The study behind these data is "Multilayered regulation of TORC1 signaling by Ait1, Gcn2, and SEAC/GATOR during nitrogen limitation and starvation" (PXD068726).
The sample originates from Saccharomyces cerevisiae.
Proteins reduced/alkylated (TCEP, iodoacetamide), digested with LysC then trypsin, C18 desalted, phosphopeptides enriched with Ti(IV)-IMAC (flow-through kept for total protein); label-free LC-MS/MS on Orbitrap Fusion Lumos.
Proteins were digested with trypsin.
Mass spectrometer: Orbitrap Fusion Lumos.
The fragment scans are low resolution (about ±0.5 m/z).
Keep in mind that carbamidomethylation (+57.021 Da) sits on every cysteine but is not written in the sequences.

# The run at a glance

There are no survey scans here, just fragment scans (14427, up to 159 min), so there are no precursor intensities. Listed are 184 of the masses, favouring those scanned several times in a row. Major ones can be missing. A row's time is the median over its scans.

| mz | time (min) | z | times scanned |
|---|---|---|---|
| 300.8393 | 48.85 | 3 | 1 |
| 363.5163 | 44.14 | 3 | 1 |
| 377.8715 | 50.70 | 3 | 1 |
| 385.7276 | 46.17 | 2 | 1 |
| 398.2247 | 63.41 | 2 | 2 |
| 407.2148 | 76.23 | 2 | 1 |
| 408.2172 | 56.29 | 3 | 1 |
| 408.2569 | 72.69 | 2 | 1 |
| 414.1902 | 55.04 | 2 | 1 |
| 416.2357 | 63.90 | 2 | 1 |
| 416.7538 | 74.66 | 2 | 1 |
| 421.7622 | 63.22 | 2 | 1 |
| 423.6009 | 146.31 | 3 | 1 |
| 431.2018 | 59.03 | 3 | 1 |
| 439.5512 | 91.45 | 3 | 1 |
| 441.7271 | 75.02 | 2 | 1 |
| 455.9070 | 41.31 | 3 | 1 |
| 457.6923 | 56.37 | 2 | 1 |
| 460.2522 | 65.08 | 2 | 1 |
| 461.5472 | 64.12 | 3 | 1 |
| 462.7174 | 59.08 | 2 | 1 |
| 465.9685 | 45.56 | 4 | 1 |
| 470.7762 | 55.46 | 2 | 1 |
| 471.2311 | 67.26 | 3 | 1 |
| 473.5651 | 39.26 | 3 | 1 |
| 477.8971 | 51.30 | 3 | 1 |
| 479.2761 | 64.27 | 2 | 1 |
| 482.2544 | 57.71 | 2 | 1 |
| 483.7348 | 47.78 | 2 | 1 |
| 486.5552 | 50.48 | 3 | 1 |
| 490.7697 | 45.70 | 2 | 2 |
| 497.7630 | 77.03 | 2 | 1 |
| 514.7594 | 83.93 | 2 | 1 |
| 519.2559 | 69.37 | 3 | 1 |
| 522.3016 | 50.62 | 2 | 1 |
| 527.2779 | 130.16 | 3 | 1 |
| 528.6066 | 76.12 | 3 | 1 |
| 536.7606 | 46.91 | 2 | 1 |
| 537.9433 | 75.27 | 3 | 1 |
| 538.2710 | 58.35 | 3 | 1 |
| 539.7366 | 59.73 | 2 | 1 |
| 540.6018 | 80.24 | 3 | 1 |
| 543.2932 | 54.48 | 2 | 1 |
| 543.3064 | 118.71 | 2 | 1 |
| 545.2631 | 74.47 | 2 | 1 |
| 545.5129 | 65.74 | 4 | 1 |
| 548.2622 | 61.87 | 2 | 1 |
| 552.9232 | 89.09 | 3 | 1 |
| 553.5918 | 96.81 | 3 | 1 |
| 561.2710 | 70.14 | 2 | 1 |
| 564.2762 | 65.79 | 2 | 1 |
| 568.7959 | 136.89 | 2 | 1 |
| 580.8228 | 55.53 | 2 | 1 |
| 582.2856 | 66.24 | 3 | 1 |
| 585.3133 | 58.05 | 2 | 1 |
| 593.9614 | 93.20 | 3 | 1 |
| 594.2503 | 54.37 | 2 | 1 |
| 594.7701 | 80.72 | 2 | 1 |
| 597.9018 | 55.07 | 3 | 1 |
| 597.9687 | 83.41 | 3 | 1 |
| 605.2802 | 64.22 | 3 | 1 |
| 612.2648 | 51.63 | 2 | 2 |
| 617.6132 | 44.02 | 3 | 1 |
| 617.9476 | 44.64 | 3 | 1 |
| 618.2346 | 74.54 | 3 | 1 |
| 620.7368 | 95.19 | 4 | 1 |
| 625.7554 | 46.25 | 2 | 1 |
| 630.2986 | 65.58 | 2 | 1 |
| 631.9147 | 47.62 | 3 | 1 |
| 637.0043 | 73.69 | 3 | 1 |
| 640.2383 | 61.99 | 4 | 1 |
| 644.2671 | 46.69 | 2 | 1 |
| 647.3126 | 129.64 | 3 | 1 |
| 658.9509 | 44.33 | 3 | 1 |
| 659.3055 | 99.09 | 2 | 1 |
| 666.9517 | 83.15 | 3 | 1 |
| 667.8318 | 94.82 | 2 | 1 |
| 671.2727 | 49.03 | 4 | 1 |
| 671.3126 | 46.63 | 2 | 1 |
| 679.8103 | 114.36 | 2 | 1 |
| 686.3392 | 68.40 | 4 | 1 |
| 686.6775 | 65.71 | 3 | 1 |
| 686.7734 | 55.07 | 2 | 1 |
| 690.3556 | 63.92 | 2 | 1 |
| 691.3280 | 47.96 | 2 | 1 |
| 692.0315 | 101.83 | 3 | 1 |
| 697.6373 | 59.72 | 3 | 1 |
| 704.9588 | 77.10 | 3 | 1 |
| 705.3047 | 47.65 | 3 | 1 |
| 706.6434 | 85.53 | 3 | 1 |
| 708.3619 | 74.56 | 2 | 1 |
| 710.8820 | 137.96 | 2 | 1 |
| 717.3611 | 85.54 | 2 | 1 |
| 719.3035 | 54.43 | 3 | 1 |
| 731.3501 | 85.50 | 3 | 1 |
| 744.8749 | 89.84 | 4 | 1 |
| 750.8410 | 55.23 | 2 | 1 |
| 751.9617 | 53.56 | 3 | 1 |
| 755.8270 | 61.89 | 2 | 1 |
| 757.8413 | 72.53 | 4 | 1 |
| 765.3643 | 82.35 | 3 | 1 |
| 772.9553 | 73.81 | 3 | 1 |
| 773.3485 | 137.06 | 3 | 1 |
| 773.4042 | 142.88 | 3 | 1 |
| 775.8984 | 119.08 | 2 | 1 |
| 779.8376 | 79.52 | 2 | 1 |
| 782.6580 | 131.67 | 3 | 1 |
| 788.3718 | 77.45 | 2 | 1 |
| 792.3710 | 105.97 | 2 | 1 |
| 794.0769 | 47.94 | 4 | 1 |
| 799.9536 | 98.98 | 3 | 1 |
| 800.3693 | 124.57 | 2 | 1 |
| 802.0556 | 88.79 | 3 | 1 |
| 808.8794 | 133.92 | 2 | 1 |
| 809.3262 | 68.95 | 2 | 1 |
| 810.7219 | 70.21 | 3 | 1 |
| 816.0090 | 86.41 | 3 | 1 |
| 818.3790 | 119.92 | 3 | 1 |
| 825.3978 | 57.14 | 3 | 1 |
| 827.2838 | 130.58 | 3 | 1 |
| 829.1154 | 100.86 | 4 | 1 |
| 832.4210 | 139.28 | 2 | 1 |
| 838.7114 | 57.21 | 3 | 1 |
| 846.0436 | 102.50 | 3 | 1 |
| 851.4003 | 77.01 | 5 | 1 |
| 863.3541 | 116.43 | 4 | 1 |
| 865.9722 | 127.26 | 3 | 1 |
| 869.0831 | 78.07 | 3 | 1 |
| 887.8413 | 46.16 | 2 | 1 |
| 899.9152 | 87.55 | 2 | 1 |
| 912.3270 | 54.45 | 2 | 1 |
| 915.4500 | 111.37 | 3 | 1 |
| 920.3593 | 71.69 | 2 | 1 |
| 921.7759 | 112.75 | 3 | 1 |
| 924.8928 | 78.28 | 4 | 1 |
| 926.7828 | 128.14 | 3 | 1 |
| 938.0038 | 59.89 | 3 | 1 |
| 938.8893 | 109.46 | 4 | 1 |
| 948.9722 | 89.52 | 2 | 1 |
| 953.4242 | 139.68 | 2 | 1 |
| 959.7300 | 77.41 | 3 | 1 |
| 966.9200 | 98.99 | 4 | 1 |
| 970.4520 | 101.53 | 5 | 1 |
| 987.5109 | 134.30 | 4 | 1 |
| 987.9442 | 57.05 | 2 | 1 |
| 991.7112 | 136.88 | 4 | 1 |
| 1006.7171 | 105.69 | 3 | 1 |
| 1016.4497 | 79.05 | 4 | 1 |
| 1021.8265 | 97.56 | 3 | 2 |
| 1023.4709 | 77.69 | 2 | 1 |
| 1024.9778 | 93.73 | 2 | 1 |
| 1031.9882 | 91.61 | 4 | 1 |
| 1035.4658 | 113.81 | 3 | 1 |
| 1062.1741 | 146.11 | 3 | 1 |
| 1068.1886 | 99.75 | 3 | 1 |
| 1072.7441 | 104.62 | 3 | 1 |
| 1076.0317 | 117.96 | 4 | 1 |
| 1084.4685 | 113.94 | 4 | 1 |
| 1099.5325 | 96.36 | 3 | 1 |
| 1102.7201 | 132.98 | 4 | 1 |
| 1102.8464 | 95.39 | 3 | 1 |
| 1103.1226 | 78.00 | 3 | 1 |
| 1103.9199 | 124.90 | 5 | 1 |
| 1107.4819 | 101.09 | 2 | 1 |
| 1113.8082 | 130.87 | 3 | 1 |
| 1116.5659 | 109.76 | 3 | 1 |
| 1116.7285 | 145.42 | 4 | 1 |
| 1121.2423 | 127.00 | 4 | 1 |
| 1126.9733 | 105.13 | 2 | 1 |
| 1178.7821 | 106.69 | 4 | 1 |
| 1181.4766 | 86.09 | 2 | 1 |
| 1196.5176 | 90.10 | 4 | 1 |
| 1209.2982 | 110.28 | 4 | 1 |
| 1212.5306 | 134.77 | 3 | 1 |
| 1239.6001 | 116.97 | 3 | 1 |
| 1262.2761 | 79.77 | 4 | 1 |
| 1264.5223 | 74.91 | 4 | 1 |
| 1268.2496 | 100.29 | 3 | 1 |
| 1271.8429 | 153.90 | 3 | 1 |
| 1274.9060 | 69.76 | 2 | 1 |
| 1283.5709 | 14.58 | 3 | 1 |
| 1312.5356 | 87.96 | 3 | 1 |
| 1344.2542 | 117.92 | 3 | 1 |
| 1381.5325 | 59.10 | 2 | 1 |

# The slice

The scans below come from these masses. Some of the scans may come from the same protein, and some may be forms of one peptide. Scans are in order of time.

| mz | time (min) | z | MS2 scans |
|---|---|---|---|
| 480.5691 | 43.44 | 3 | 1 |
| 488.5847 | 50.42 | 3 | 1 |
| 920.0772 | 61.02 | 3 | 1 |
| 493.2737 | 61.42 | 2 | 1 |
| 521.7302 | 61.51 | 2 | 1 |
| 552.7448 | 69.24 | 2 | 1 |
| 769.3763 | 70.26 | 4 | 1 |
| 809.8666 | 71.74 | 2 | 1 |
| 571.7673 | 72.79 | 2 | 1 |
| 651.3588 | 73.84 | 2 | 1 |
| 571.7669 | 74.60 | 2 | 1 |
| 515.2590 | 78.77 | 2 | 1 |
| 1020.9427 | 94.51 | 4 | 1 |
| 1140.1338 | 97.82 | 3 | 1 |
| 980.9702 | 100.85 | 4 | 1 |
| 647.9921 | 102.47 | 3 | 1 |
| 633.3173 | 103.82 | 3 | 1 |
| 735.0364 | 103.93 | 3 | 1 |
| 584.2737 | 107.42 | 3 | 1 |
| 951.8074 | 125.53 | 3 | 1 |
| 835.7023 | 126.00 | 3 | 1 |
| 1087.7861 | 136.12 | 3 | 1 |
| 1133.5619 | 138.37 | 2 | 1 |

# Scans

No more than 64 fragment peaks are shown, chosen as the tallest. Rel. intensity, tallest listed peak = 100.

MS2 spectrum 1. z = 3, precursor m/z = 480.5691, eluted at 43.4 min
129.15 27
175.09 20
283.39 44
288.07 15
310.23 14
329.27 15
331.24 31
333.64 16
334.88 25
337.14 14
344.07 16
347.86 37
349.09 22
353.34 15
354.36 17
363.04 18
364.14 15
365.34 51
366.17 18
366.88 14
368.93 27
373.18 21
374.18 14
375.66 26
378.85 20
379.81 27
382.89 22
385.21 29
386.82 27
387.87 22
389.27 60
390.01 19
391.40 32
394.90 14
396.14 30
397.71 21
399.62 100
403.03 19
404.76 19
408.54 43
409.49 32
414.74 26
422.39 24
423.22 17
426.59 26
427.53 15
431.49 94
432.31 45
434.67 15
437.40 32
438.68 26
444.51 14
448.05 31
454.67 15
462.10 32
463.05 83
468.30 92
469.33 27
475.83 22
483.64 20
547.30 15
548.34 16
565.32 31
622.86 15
Interpreted peaks:
331.24: b(3) +SSR
347.86: b(6) 2+ +HPE
175.09: b(2) or y(1)
283.39: b(5) 2+ or y(5) 2+
389.27: b(7)-H3PO4 2+ or y(7)-H3PO4 2+
468.30: y(4) or b(4)
547.30: b(5)-H2O or y(5)-H2O
548.34: y(5)-NH3 or b(5)-NH3
565.32: b(5) or y(5)
448.05: prec-H3PO4 3+
Candidate peptides:
  SSRHPET(+79.97)PPPVR [low]
  S(+79.97)SRHPETPPPVR [very low]
  SS(+79.97)RHPETPPPVR [very low]
Protein: ATPase histone chaperone YTA7 (YTA7, P40340)

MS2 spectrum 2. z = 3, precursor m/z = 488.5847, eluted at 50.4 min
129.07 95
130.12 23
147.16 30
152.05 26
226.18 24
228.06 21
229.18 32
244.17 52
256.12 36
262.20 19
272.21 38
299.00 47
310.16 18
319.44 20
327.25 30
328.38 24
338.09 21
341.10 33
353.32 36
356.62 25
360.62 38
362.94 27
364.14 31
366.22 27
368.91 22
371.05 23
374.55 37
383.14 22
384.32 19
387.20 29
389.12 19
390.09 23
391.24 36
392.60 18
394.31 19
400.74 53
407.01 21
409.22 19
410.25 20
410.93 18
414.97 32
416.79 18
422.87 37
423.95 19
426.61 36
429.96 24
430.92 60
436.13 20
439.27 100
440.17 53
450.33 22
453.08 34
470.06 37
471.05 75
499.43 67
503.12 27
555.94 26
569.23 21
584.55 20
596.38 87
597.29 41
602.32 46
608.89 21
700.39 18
Interpreted peaks:
272.21: y(2) +PR
499.43: y(4) +VK
596.38: y(5) +P
362.94: y(6) 2+ +K
471.05: y(8) 2+ +TD
555.94: y(10) 2+ +IG
430.92: b(12) 3+
256.12: b(3)-H3PO4
371.05: b(7) 2+ or y(10) 3+
597.29: y(5) M+1
Candidate peptides:
  S(+79.97)ADIGTDKPVKPR [high]
Protein: Histone deacetylase complex subunit CTI6 (CTI6, Q08923)

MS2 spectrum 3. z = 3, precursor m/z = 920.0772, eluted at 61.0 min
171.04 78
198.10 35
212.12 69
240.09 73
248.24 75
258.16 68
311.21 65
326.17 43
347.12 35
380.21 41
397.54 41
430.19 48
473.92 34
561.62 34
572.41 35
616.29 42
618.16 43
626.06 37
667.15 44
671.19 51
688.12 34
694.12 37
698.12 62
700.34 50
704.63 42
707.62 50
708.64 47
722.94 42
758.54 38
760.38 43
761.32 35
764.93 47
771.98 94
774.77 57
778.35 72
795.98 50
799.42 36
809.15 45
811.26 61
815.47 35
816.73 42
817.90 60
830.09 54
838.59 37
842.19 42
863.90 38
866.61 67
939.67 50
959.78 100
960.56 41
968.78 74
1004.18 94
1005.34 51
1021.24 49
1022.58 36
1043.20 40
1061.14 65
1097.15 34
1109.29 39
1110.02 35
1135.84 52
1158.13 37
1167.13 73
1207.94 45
Interpreted peaks:
248.24: y(2) +TK
1110.02: y(20) 2+
1167.13: y(21) 2+ +N
171.04: b(2) +LG
258.16: b(3) +S
Candidate peptides:
  LGSAPNNAGEDSDNNSIRTTST(+79.97)NNTK [very low]
  LGSAPNNAGEDSDNNSIRTTS(+79.97)TNNTK [very low]
  LGSAPNNAGEDSDNNS(+79.97)IRTTSTNNTK [very low]
  LGSAPNNAGEDSDNNSIRTTSTNNT(+79.97)K [very low]
Protein: Protein BZZ1 (BZZ1, P38822), if the peptide is right

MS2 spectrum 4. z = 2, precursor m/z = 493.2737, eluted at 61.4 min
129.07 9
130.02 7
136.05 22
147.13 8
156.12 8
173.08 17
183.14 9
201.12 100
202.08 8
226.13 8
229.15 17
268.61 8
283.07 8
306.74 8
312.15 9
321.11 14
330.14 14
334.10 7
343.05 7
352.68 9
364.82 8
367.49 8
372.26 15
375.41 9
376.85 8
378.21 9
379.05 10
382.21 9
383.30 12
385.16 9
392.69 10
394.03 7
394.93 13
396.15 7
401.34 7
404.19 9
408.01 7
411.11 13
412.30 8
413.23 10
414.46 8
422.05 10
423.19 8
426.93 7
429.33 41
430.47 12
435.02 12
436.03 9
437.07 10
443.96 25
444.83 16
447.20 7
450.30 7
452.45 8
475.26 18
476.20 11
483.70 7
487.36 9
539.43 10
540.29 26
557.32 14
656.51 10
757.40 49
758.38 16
Interpreted peaks:
147.13: y(1) +K
372.26: y(3) +PQ
429.33: y(4) +G
656.51: y(6) +VQ
757.40: y(7) +T
229.15: b(2) +DI
330.14: b(3) +T
312.15: b(3)-H2O
201.12: a(2)
401.34: a(4)
540.29: b(5)-NH3 or y(5)-NH3
557.32: y(5) or b(5)
430.47: y(4) M+1
758.38: y(7) M+1
Candidate peptides:
  DITVQGPQK [high]
Protein: Protein SCP160 (SCP160, P06105)

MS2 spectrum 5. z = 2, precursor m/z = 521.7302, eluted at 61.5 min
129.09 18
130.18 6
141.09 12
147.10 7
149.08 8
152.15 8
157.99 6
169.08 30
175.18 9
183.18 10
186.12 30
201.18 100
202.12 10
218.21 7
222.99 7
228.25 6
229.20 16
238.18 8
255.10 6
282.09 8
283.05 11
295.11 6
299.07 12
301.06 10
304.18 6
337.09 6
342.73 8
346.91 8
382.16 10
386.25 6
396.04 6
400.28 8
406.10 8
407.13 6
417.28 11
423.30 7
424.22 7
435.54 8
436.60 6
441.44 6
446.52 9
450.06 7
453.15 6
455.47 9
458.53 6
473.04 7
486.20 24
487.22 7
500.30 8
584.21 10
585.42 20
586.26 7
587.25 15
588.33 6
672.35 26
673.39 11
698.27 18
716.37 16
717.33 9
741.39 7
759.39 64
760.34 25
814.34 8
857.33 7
Interpreted peaks: no assignments
Candidate peptides: no reliable match

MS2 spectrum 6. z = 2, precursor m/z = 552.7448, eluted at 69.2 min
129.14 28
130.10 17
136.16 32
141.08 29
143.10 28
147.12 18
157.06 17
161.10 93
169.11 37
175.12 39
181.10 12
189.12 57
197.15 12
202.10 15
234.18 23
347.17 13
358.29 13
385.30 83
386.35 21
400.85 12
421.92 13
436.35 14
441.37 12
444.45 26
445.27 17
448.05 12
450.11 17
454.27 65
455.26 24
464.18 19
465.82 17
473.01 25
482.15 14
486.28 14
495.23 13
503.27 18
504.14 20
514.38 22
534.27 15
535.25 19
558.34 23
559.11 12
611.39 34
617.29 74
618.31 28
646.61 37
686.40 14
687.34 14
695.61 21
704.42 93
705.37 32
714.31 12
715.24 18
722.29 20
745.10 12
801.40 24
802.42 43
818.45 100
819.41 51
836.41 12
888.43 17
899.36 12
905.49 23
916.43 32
Interpreted peaks:
175.12: y(1) +R
385.30: y(3) +PL
715.24: y(5) +YS(+79.97)
358.29: y(5) 2+
802.42: y(6) +S
916.43: y(7) +N
189.12: b(2) +TS
454.27: y(4)-H3PO4
534.27: y(4)-H2O
617.29: y(5)-H3PO4
704.42: y(6)-H3PO4
818.45: y(7)-H3PO4
899.36: y(7)-NH3
905.49: y(8)-H3PO4
161.10: a(2)
535.25: b(5)-H2O or y(4)-NH3
136.16: immonium Y
386.35: y(3) M+1
455.26: y(4)-H3PO4 M+1
618.31: y(5)-H3PO4 M+1
705.37: y(6)-H3PO4 M+1
819.41: y(7)-H3PO4 M+1
Candidate peptides:
  TSNSYS(+79.97)PLR [medium]
Protein: GTPase-activating protein GYP1 (GYP1, Q08484), if the peptide is right

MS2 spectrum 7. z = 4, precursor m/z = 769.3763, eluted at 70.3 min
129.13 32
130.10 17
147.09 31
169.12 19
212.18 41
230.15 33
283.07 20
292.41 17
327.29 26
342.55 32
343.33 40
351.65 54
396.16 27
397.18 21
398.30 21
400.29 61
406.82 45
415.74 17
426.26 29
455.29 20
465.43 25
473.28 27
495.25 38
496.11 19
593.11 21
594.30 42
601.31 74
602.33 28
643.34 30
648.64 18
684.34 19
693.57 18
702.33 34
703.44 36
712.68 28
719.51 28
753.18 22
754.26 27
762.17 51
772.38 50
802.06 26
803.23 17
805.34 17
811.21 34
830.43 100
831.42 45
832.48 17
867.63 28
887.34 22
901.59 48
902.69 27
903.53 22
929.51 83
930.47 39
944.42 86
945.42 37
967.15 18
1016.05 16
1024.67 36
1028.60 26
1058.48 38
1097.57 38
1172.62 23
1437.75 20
Interpreted peaks:
147.09: y(1) +K
343.33: y(3) +PV
400.29: y(4) +G
643.34: y(6) +NE
772.38: y(7) +E
887.34: y(8) +D
944.42: y(9) +G
1058.48: y(10) +N
1172.62: y(11) +N
473.28: b(4)
601.31: b(5) +Q
702.33: b(6) +T
351.65: b(6) 2+
830.43: b(7) +Q
415.74: b(7) 2+
929.51: b(8) +V
465.43: b(8) 2+
1028.60: b(9) +V
811.21: b(14) 2+
455.29: b(4)-H2O
684.34: b(6)-H2O
1097.57: b(10)-H3PO4
648.64: b(12)-H3PO4 2+
712.68: b(13)-H3PO4 2+
762.17: b(14)-H3PO4 2+
802.06: b(14)-H2O 2+
867.63: b(16)-H3PO4 2+
129.13: a(1) or y(1)-H2O
602.33: b(5) M+1
831.42: b(7) M+1
930.47: b(8) M+1
945.42: y(9) M+1
Candidate peptides:
  RNTTQTQVVS(+79.97)PTKVPNANNGDENEGPVK [fairly high]
  RNTTQTQVVSPT(+79.97)KVPNANNGDENEGPVK [very low]
Protein: Spindle pole body component 110 (SPC110, P32380)

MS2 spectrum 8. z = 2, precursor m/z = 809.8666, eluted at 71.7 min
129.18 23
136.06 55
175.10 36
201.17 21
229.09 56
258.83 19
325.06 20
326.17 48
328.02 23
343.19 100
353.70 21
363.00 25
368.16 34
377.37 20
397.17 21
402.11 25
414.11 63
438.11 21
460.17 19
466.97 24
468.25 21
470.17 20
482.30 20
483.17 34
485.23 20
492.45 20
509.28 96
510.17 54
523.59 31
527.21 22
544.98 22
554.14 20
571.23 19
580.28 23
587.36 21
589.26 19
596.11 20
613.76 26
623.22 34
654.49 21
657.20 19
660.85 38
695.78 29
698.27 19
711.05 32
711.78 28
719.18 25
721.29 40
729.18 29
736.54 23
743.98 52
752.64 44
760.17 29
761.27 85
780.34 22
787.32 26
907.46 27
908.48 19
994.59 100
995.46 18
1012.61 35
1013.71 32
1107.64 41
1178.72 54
Interpreted peaks:
175.10: y(1) +R
343.19: y(3) +PA
721.29: y(6) +NPS(+79.97)
695.78: y(12) 2+
229.09: b(2) +NN
414.11: b(4) +NA
527.21: b(5) +L
509.28: y(5)-H3PO4
589.26: y(5)-H2O
623.22: y(6)-H3PO4
907.46: y(8)-H3PO4
1107.64: y(10)-H3PO4
325.06: b(3)-H2O
397.17: b(4)-NH3
201.17: a(2)
326.17: b(3)-NH3 or y(3)-NH3
908.48: y(8)-H3PO4 M+1
Candidate peptides:
  NNNALSFHNPS(+79.97)PAR [high]
Protein: ATPase histone chaperone YTA7 (YTA7, P40340)

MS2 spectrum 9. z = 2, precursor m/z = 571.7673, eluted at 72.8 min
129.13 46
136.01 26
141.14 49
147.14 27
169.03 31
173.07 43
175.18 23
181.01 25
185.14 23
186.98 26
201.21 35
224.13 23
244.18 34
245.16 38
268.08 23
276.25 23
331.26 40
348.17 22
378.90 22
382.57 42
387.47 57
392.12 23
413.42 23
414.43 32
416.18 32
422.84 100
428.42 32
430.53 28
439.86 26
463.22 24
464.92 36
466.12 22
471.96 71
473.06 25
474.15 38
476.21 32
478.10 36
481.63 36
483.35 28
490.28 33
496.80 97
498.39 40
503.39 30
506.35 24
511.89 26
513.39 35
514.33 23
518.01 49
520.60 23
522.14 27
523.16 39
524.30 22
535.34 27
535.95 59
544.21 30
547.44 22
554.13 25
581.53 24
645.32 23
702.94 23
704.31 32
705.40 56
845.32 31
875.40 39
Interpreted peaks:
147.14: y(1) +K
331.26: y(3) +PS
845.32: y(7)
471.96: y(8) 2+ +P
201.21: b(2) +IS
129.13: y(1)-H2O
547.44: y(5)-H3PO4
173.07: a(2)
498.39: b(5) or y(4)
645.32: y(5) or b(6)
523.16: prec-H3PO4 2+
Candidate peptides:
  ISPSLM(+15.99)S(+79.97)PSK [fairly high]
  ISPSLM(+15.99)SPS(+79.97)K [very low]
Protein: Protein SOK1 (SOK1, P40317)

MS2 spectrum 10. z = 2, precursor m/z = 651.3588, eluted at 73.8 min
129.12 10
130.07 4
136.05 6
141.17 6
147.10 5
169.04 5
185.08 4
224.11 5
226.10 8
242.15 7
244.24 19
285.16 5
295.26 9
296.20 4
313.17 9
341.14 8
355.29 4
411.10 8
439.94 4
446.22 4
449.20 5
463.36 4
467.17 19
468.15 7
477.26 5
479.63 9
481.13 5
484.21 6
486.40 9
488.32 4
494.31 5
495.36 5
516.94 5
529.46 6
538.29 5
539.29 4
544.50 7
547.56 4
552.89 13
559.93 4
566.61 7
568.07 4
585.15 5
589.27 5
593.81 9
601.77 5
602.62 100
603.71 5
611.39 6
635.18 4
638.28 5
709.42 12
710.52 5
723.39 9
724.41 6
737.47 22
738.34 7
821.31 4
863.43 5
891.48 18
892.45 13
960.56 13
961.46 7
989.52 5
Interpreted peaks:
147.10: y(1) +K
244.24: y(2) +P
411.10: y(3) +S(+79.97)
468.15: y(4) +G
185.08: b(2) +IA
341.14: b(3) +R
638.28: b(6) +PLS
737.47: b(7) +V
891.48: b(9) +PG
129.12: y(1)-H2O
226.10: y(2)-H2O
467.17: y(5)-H3PO4
863.43: y(9)-H3PO4
960.56: b(10)-H3PO4
709.42: a(7)
313.17: a(3) or y(3)-H3PO4
602.62: prec-H3PO4 2+
738.34: b(7) M+1
892.45: b(9) M+1
Candidate peptides:
  IARPLSVPGS(+79.97)PK [high]
Protein: Glycogen [starch] synthase isoform 1 (GSY1, P23337)

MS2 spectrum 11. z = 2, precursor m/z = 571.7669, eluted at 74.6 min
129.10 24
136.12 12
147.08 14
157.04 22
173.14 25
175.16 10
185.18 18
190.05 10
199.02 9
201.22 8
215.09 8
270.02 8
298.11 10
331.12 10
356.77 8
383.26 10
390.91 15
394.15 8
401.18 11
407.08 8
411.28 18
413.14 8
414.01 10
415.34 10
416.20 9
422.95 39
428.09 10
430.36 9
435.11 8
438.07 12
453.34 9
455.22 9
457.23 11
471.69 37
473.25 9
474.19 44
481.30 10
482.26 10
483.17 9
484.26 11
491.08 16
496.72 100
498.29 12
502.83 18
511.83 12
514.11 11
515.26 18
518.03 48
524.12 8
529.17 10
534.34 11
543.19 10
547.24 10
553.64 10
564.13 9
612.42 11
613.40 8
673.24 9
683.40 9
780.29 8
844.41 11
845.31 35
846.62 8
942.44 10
The same precursor as scan 9, but 2 min later. A modification may sit on another residue here, which would move the fragments between the two sites. The peaks in common include that scan's b(2), y(1), y(7) and y(8) 2+.
Interpreted peaks:
147.08: y(1) +K
411.28: y(3) +PS(+79.97)
845.31: y(7)
942.44: y(8) +P
471.69: y(8) 2+
515.26: y(9) 2+ +S
201.22: b(2) +IS
298.11: b(3) +P
129.10: y(1)-H2O
394.15: y(3)-NH3
547.24: y(5)-H3PO4
844.41: y(8)-H3PO4
173.14: a(2)
422.95: y(8)-H3PO4 2+ or y(7) 2+
498.29: b(5) or y(4)
Candidate peptides:
  ISPSLM(+15.99)SPS(+79.97)K [medium]
  ISPSLM(+15.99)S(+79.97)PSK [very low]
Protein: Protein SOK1 (SOK1, P40317)

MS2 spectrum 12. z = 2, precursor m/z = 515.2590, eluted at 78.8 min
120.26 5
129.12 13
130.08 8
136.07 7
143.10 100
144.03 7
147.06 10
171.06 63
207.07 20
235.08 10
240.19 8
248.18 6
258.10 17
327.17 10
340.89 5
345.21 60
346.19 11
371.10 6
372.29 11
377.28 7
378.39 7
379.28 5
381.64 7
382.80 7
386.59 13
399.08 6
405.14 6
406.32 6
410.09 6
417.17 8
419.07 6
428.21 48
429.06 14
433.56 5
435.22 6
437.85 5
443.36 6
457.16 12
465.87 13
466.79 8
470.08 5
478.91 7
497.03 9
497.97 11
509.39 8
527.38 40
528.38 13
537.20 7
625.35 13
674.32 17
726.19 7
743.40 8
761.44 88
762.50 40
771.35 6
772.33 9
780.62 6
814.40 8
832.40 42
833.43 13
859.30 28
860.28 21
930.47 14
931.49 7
Interpreted peaks:
147.06: y(1) +K
248.18: y(2) +T
345.21: y(3) +P
625.35: y(5) +VT(+79.97)
772.33: y(6) +F
386.59: y(6) 2+
859.30: y(7) +S
930.47: y(8) +A
465.87: y(8) 2+
171.06: b(2) +VA
258.10: b(3) +S
405.14: b(4) +F
129.12: y(1)-H2O
327.17: y(3)-H2O
428.21: y(4)-H3PO4
527.38: y(5)-H3PO4
674.32: y(6)-H3PO4
761.44: y(7)-H3PO4
832.40: y(8)-H3PO4
240.19: b(3)-H2O
143.10: a(2)
377.28: a(4)
429.06: y(4)-H3PO4 M+1
528.38: y(5)-H3PO4 M+1
762.50: y(7)-H3PO4 M+1
833.43: y(8)-H3PO4 M+1
931.49: y(8) M+1
Candidate peptides:
  VASFVT(+79.97)PTK [high]
Protein: GTPase-activating protein GYP1 (GYP1, Q08484)

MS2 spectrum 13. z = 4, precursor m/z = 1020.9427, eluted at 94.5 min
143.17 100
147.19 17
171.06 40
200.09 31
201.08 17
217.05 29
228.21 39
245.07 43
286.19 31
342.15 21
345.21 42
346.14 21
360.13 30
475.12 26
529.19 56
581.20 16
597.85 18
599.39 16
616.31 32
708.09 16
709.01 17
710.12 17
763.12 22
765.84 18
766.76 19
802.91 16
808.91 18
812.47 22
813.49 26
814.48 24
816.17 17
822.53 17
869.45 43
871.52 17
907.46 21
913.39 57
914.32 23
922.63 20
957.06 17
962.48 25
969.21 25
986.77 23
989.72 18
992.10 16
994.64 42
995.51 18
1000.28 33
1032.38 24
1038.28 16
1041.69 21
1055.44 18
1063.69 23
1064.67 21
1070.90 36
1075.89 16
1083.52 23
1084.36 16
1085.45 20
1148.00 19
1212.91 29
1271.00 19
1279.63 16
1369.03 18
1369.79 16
Interpreted peaks:
147.19: y(1) +K
345.21: y(3) +PT
529.19: y(5) +PS
616.31: y(6) +S
812.47: y(8) +PV
869.45: y(9) +G
822.53: y(16) 2+
1083.52: y(21) 2+
1148.00: y(22) 2+ +E
1212.91: y(23) 2+ +E
808.91: y(23) 3+
994.64: y(27) 3+
171.06: b(2) +GI
286.19: b(3) +D
1369.03: y(26)-H3PO4 2+
913.39: y(26)-H3PO4 3+
143.17: a(2)
765.84: y(22) 3+ or y(15) 2+
986.77: y(19) 2+ or b(17) 2+
1055.44: b(18) 2+ or y(20) 2+
Candidate peptides:
  GIDEDDLNLNFT(+79.97)DDEEGHDNVNNHSQGHGPVSPSPTK [fairly high]
Protein: Membrane protein PTM1 (PTM1, P32857)

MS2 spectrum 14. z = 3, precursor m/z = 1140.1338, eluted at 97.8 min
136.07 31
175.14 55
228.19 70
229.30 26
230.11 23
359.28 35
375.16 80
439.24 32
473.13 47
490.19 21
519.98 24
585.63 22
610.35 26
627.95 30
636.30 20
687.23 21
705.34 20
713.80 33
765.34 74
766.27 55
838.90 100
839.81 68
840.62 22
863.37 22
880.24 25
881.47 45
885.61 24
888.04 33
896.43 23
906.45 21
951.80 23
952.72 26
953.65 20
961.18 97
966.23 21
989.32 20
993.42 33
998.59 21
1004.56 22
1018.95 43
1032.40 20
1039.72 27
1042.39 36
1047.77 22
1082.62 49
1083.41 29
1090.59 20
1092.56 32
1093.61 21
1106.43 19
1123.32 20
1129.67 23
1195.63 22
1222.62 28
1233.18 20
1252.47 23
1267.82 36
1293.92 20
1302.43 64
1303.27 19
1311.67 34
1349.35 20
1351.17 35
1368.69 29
Interpreted peaks:
175.14: y(1) +R
375.16: y(3) +AE
490.19: y(4) +D
765.34: y(6) +FQ
880.24: y(7) +D
993.42: y(8) +L
1092.56: y(9) +V
838.90: y(14) 2+
896.43: y(15) 2+ +D
961.18: y(16) 2+ +E
1233.18: y(21) 2+
228.19: b(2) +IN
1195.63: y(20)-H2O 2+
1267.82: y(22)-H3PO4 2+
439.24: b(4)-H2O
1090.59: b(19)-H2O 2+
1093.61: y(9) M+1
Candidate peptides:
  INNDENSS(+79.97)GNEEDEDGNRQEVLDFQDAER [medium]
  INNDENS(+79.97)SGNEEDEDGNRQEVLDFQDAER [very low]
Protein: Low-affinity phosphate transporter PHO91 (PHO91, P27514)

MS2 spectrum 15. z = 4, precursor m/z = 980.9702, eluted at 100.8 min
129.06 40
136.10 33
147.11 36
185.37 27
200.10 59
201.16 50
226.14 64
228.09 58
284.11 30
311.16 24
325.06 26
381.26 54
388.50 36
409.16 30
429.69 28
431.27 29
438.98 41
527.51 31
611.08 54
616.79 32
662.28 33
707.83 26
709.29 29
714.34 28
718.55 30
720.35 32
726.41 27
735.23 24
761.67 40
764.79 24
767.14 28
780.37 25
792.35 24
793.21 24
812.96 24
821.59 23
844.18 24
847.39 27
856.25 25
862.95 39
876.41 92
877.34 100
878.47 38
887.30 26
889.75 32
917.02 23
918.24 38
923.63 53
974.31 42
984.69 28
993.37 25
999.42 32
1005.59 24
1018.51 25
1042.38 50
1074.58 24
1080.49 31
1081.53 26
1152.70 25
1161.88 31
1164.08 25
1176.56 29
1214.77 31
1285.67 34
Interpreted peaks:
147.11: y(1) +K
284.11: y(2) +H
381.26: y(3) +P
876.41: y(8)
1214.77: y(11) +PQL
1285.67: y(12) +A
862.95: y(17) 2+
228.09: b(2) +NI
129.06: y(1)-H2O
200.10: a(2)
136.10: immonium Y
Candidate peptides:
  NIYTNINNPS(+79.97)PS(+79.97)PPPSSKQPPSASAPQLPPATEPHK [very low]
  NIYTNINNPS(+79.97)PSPPPSS(+79.97)KQPPSASAPQLPPATEPHK [very low]
  NIYTNINNPSPS(+79.97)PPPSS(+79.97)KQPPSASAPQLPPATEPHK [very low]
  NIYTNINNPS(+79.97)PSPPPS(+79.97)SKQPPSASAPQLPPATEPHK [very low]
Protein: Protein SOK1 (SOK1, P40317), if the peptide is right

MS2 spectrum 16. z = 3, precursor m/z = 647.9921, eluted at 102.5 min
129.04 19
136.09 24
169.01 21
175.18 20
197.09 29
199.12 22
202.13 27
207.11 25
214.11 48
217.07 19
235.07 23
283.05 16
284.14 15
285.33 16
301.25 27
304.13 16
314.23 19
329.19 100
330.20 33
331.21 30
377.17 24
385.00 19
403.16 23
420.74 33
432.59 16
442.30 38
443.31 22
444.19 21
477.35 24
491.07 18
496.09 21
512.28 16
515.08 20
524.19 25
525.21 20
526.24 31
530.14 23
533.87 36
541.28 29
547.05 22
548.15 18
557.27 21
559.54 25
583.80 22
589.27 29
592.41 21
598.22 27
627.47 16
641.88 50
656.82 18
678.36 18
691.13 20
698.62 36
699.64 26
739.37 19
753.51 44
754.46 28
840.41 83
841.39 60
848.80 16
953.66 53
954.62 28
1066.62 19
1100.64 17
Interpreted peaks:
175.18: y(1) +R
329.19: y(3) +PG
442.30: y(4) +L
627.47: y(6) +GK
526.24: y(10) 2+
691.13: y(13) 2+ +SEL
214.11: b(2) +VN
301.25: b(3) +S
753.51: y(8)-H3PO4
420.74: y(9)-H3PO4 2+
477.35: y(10)-H3PO4 2+
1066.62: y(11)-H3PO4
533.87: y(11)-H3PO4 2+
197.09: b(2)-NH3
283.05: b(3)-H2O
754.46: y(8)-H3PO4 M+1
Candidate peptides:
  VNSFNSELLSGS(+79.97)GKLPGR [fairly high]
Protein: PHO85 cyclin-8 (PCL8, Q08966)

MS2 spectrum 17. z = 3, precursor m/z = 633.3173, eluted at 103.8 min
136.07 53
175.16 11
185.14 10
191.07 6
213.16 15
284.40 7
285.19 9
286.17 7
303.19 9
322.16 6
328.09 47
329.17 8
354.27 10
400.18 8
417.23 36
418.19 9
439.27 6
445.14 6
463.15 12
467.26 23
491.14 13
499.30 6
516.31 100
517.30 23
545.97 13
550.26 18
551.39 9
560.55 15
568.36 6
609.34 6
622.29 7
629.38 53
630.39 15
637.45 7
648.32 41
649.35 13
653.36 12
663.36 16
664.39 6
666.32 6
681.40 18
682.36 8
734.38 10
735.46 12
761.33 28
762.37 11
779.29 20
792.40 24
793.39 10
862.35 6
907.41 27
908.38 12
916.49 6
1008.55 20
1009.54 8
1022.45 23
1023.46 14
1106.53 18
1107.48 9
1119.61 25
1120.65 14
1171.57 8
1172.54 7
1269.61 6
Interpreted peaks:
175.16: y(1) +R
303.19: y(2) +Q
417.23: y(3) +N
516.31: y(4) +V
629.38: y(5) +I
792.40: y(6) +Y
907.41: y(7) +D
1022.45: y(8) +D
1119.61: y(9) +P
560.55: y(9) 2+
666.32: b(5)
779.29: b(6) +L
1106.53: b(9) +PDD
1269.61: b(10) +Y
400.18: y(3)-NH3
499.30: y(4)-NH3
445.14: y(7)-H2O 2+
354.27: b(3)-H3PO4
467.26: b(4)-H3PO4
568.36: b(5)-H3PO4
648.32: b(5)-H2O
681.40: b(6)-H3PO4
761.33: b(6)-H2O
1008.55: b(9)-H3PO4
1171.57: b(10)-H3PO4
285.19: b(2) or y(2)-H2O
136.07: immonium Y
418.19: y(3) M+1
517.30: y(4) M+1
630.39: y(5) M+1
649.35: b(5)-H2O M+1
682.36: b(6)-H3PO4 M+1
793.39: y(6) M+1
908.38: y(7) M+1
1009.54: b(9)-H3PO4 M+1
1023.46: y(8) M+1
1107.48: b(9) M+1
1120.65: y(9) M+1
1172.54: b(10)-H3PO4 M+1
Candidate peptides:
  RQS(+79.97)ITLPDDYIVNQR [high]
Protein: NAP1-binding protein 2 (NBP2, Q12163)

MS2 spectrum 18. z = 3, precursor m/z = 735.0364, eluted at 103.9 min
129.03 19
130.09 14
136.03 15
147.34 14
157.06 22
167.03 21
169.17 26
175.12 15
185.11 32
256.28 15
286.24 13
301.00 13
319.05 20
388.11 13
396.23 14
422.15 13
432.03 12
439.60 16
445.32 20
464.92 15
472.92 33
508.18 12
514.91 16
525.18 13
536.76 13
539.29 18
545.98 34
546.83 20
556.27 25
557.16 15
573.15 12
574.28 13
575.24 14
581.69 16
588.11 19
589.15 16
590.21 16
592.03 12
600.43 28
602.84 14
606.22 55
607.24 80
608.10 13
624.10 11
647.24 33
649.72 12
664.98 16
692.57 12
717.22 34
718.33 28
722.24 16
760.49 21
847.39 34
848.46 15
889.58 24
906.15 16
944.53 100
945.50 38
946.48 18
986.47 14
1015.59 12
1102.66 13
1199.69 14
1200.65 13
Interpreted peaks:
147.34: y(1) +K
388.11: y(4) +LGA
445.32: y(5) +G
647.24: y(7) +TT
760.49: y(8) +L
847.39: y(9) +S
944.53: y(10) +P
472.92: y(10) 2+
1015.59: y(11) +A
508.18: y(11) 2+
1102.66: y(12) +S
1199.69: y(13) +P
600.43: y(13) 2+
692.57: y(15) 2+ +PS
169.17: b(2) +PA
556.27: b(6)
539.29: b(6)-NH3
986.47: b(10)-H2O
545.98: b(12)-H3PO4 2+
722.24: b(8)-H3PO4 or b(15) 2+
848.46: y(9) M+1
945.50: y(10) M+1
1200.65: y(13) M+1
Candidate peptides:
  PAVSNSPS(+79.97)PSPSAPSLTTGLGAK [fairly high]
  PAVSNSPSPS(+79.97)PSAPSLTTGLGAK [very low]
Protein: Protein SCP160 (SCP160, P06105)

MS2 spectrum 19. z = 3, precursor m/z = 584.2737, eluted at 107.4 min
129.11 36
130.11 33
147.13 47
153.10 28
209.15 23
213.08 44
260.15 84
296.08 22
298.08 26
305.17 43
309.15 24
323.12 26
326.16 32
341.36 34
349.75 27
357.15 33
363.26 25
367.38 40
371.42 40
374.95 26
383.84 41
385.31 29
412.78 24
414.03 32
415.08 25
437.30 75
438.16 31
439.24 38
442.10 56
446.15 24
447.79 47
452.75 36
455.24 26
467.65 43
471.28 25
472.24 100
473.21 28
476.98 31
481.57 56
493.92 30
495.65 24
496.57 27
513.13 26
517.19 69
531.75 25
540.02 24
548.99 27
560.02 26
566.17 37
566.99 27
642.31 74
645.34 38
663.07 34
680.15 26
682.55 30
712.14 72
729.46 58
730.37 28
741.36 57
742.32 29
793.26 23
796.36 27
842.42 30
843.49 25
Interpreted peaks:
147.13: y(1) +K
260.15: y(2) +L
472.24: y(4) +PD
729.46: y(6) +QE
842.42: y(7) +L
796.36: b(6)
129.11: y(1)-H2O
446.15: b(7)-H2O 2+
473.21: y(4) M+1
730.37: y(6) M+1
Candidate peptides:
  EQS(+79.97)QENILQEPDLK [high]
Protein: ATPase histone chaperone YTA7 (YTA7, P40340)

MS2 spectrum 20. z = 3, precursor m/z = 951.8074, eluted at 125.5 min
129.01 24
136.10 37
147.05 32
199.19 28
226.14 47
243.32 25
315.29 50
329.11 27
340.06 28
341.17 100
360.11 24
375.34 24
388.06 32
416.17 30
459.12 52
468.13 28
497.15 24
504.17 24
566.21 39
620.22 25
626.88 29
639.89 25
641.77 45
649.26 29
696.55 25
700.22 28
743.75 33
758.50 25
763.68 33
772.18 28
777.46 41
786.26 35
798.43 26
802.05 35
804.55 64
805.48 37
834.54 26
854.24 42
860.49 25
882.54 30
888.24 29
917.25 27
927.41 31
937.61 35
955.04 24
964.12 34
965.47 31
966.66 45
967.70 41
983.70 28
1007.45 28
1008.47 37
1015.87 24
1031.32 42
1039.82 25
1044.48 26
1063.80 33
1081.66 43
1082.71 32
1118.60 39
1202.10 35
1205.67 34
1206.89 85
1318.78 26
Interpreted peaks:
375.34: y(3) +LSR
504.17: y(4) +E
804.55: y(7) +GEN
1031.32: y(9) +NI
1118.60: y(10) +S
1205.67: y(11) +S
1318.78: y(12) +I
700.22: b(6)
1081.66: b(9) +S(+79.97)IT
199.19: b(2)-NH3
882.54: b(8)-H3PO4
983.70: b(9)-H3PO4
805.48: y(7) M+1
1082.71: b(9) M+1
Candidate peptides:
  TNTNRLS(+79.97)ITPQDIISSNIGENELSR at M+1 [low]
  T(+79.97)NTNRLSITPQDIISSNIGENELSR at M+1 [very low]
  TNTNRLSIT(+79.97)PQDIISSNIGENELSR at M+1 [very low]
Protein: Serine/threonine-protein kinase YPK3 (YPK3, P38070)

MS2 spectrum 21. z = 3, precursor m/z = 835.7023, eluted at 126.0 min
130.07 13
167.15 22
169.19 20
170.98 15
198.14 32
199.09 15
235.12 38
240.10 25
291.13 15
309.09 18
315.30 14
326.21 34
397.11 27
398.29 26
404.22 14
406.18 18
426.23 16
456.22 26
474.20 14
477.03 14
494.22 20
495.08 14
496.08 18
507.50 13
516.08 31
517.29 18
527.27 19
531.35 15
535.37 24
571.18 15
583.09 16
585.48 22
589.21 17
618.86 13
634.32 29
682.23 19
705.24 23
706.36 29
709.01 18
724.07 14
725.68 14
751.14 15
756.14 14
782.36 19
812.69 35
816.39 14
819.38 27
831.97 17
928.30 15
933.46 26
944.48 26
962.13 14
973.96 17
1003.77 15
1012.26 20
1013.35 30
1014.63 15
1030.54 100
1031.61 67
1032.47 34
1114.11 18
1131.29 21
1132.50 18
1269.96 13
Interpreted peaks:
291.13: y(3) +SGK
406.18: y(4) +D
535.37: y(5) +E
634.32: y(6) +V
705.24: y(7) +A
819.38: y(8) +N
933.46: y(9) +N
1030.54: y(10) +P
973.96: y(19) 2+
756.14: b(6)
928.30: b(8) +TA
130.07: y(1)-NH3
235.12: a(2)
1031.61: y(10) M+1
Candidate peptides:
  DFQS(+79.97)PTTALSNMTPNNAVEDSGK at M+1 [fairly high]
  DFQSPT(+79.97)TALSNMTPNNAVEDSGK at M+1 [very low]
Protein: GTPase-activating protein GYP1 (GYP1, Q08484)

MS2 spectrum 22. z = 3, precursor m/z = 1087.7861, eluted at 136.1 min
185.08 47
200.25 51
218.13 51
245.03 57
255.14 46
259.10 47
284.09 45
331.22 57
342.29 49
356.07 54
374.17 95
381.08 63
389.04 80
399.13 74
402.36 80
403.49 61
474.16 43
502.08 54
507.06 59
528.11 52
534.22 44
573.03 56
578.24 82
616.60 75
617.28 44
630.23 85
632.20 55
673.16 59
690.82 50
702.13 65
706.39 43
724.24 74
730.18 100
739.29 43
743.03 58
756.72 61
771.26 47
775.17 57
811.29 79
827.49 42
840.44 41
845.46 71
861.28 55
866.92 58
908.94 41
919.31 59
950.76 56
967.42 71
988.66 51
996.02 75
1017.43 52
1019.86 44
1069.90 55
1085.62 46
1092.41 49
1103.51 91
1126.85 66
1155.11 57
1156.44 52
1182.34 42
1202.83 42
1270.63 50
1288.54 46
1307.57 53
Interpreted peaks:
218.13: y(2) +AK
331.22: y(3) +L
402.36: y(4) +A
739.29: y(7) +S(+79.97)AV
950.76: y(17) 2+
1085.62: y(11)-H3PO4
Candidate peptides:
  NTSNTDDNVDDIGDEEDEVEDEAS(+79.97)AVALAK at M+1 [low]
  NTS(+79.97)NTDDNVDDIGDEEDEVEDEASAVALAK at M+1 [very low]
  NT(+79.97)SNTDDNVDDIGDEEDEVEDEASAVALAK at M+1 [very low]
  NTSNT(+79.97)DDNVDDIGDEEDEVEDEASAVALAK at M+1 [very low]
Protein: Histone deacetylase complex subunit CTI6 (CTI6, Q08923)

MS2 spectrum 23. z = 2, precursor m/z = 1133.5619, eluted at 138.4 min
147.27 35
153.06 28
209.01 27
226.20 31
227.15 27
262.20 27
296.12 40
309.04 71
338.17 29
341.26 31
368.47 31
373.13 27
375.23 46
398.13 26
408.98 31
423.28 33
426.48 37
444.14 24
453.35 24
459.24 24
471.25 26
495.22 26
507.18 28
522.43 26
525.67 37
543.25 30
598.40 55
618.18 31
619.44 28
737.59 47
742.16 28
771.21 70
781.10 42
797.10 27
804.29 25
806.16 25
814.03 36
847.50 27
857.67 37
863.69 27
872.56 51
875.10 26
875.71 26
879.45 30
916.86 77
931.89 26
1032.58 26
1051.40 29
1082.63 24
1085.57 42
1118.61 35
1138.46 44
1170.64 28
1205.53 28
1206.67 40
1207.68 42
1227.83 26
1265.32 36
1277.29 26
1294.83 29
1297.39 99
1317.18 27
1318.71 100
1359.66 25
Interpreted peaks:
262.20: y(2) +SR
375.23: y(3) +L
618.18: y(5) +NE
804.29: y(7) +GE
1118.61: y(10) +SNI
1205.53: y(11) +S
1318.71: y(12) +I
495.22: b(4)
296.12: b(3)-H2O
737.59: b(7)-H3PO4
Candidate peptides:
  LSIT(+79.97)PQDIISSNIGENELSR [low]
  LS(+79.97)ITPQDIISSNIGENELSR [very low]
Protein: Serine/threonine-protein kinase YPK3 (YPK3, P38070)

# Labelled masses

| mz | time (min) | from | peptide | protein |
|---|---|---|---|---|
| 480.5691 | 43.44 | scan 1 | SSRHPET(+79.97)PPPVR (site uncertain) | YTA7 |
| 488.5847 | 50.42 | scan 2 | S(+79.97)ADIGTDKPVKPR | CTI6 |
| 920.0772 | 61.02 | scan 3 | LGSAPNNAGEDSDNNSIRTTST(+79.97)NNTK (only a guess) | BZZ1, if the peptide is right |
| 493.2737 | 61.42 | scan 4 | DITVQGPQK | SCP160 |
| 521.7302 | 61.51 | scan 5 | unlabelled | - |
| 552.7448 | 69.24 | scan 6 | TSNSYS(+79.97)PLR (uncertain) | GYP1, if the peptide is right |
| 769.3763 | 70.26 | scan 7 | RNTTQTQVVS(+79.97)PTKVPNANNGDENEGPVK (site uncertain) | SPC110 |
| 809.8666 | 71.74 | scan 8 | NNNALSFHNPS(+79.97)PAR | YTA7 |
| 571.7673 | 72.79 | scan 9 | ISPSLM(+15.99)S(+79.97)PSK (site uncertain) | SOK1 |
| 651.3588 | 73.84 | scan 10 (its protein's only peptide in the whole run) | IARPLSVPGS(+79.97)PK | GSY1 (rests on one peptide) |
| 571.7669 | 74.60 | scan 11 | ISPSLM(+15.99)SPS(+79.97)K (site uncertain) | SOK1 |
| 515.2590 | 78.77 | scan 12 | VASFVT(+79.97)PTK | GYP1 |
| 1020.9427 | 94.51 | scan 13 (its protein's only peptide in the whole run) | GIDEDDLNLNFT(+79.97)DDEEGHDNVNNHSQGHGPVSPSPTK | PTM1 (rests on one peptide) |
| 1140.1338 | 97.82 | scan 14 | INNDENSS(+79.97)GNEEDEDGNRQEVLDFQDAER (site uncertain) | PHO91 |
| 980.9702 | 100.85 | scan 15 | NIYTNINNPS(+79.97)PS(+79.97)PPPSSKQPPSASAPQLPPATEPHK (only a guess) | SOK1, if the peptide is right |
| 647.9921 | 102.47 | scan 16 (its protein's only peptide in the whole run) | VNSFNSELLSGS(+79.97)GKLPGR | PCL8 (rests on one peptide) |
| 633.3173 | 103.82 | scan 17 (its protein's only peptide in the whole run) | RQS(+79.97)ITLPDDYIVNQR | NBP2 (rests on one peptide) |
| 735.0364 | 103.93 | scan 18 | PAVSNSPS(+79.97)PSPSAPSLTTGLGAK (site uncertain) | SCP160 |
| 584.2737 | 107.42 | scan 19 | EQS(+79.97)QENILQEPDLK | YTA7 |
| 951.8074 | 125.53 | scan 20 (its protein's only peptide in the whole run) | TNTNRLS(+79.97)ITPQDIISSNIGENELSR at M+1 (site uncertain) | YPK3 (rests on one peptide) |
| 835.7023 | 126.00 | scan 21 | DFQS(+79.97)PTTALSNMTPNNAVEDSGK at M+1 (site uncertain) | GYP1 |
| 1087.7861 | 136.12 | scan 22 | NTSNTDDNVDDIGDEEDEVEDEAS(+79.97)AVALAK at M+1 (site uncertain) | CTI6 |
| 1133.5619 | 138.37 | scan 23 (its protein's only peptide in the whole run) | LSIT(+79.97)PQDIISSNIGENELSR (site uncertain) | YPK3 (rests on one peptide) |

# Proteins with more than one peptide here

- Scans 1, 8 and 19: 3 peptides of ATPase histone chaperone YTA7 (YTA7, P40340). These scans cover residues 206-217, 294-307 and 1140-1153 of its 1379 residues.
- Scans 2 and 22: 2 peptides of Histone deacetylase complex subunit CTI6 (CTI6, Q08923). These scans cover residues 173-202 and 406-418 of its 506 residues.
- Scans 4 and 18: 2 peptides of Protein SCP160 (SCP160, P06105). These scans cover residues 80-102 and 912-920 of its 1222 residues.
- Scans 12 and 21: 2 peptides of GTPase-activating protein GYP1 (GYP1, Q08484). These scans cover residues 534-565 of its 637 residues. Scan 6 may belong here too.
- Scans 20 and 23: 2 peptides of Serine/threonine-protein kinase YPK3 (YPK3, P38070). These scans cover residues 99-123 of its 525 residues.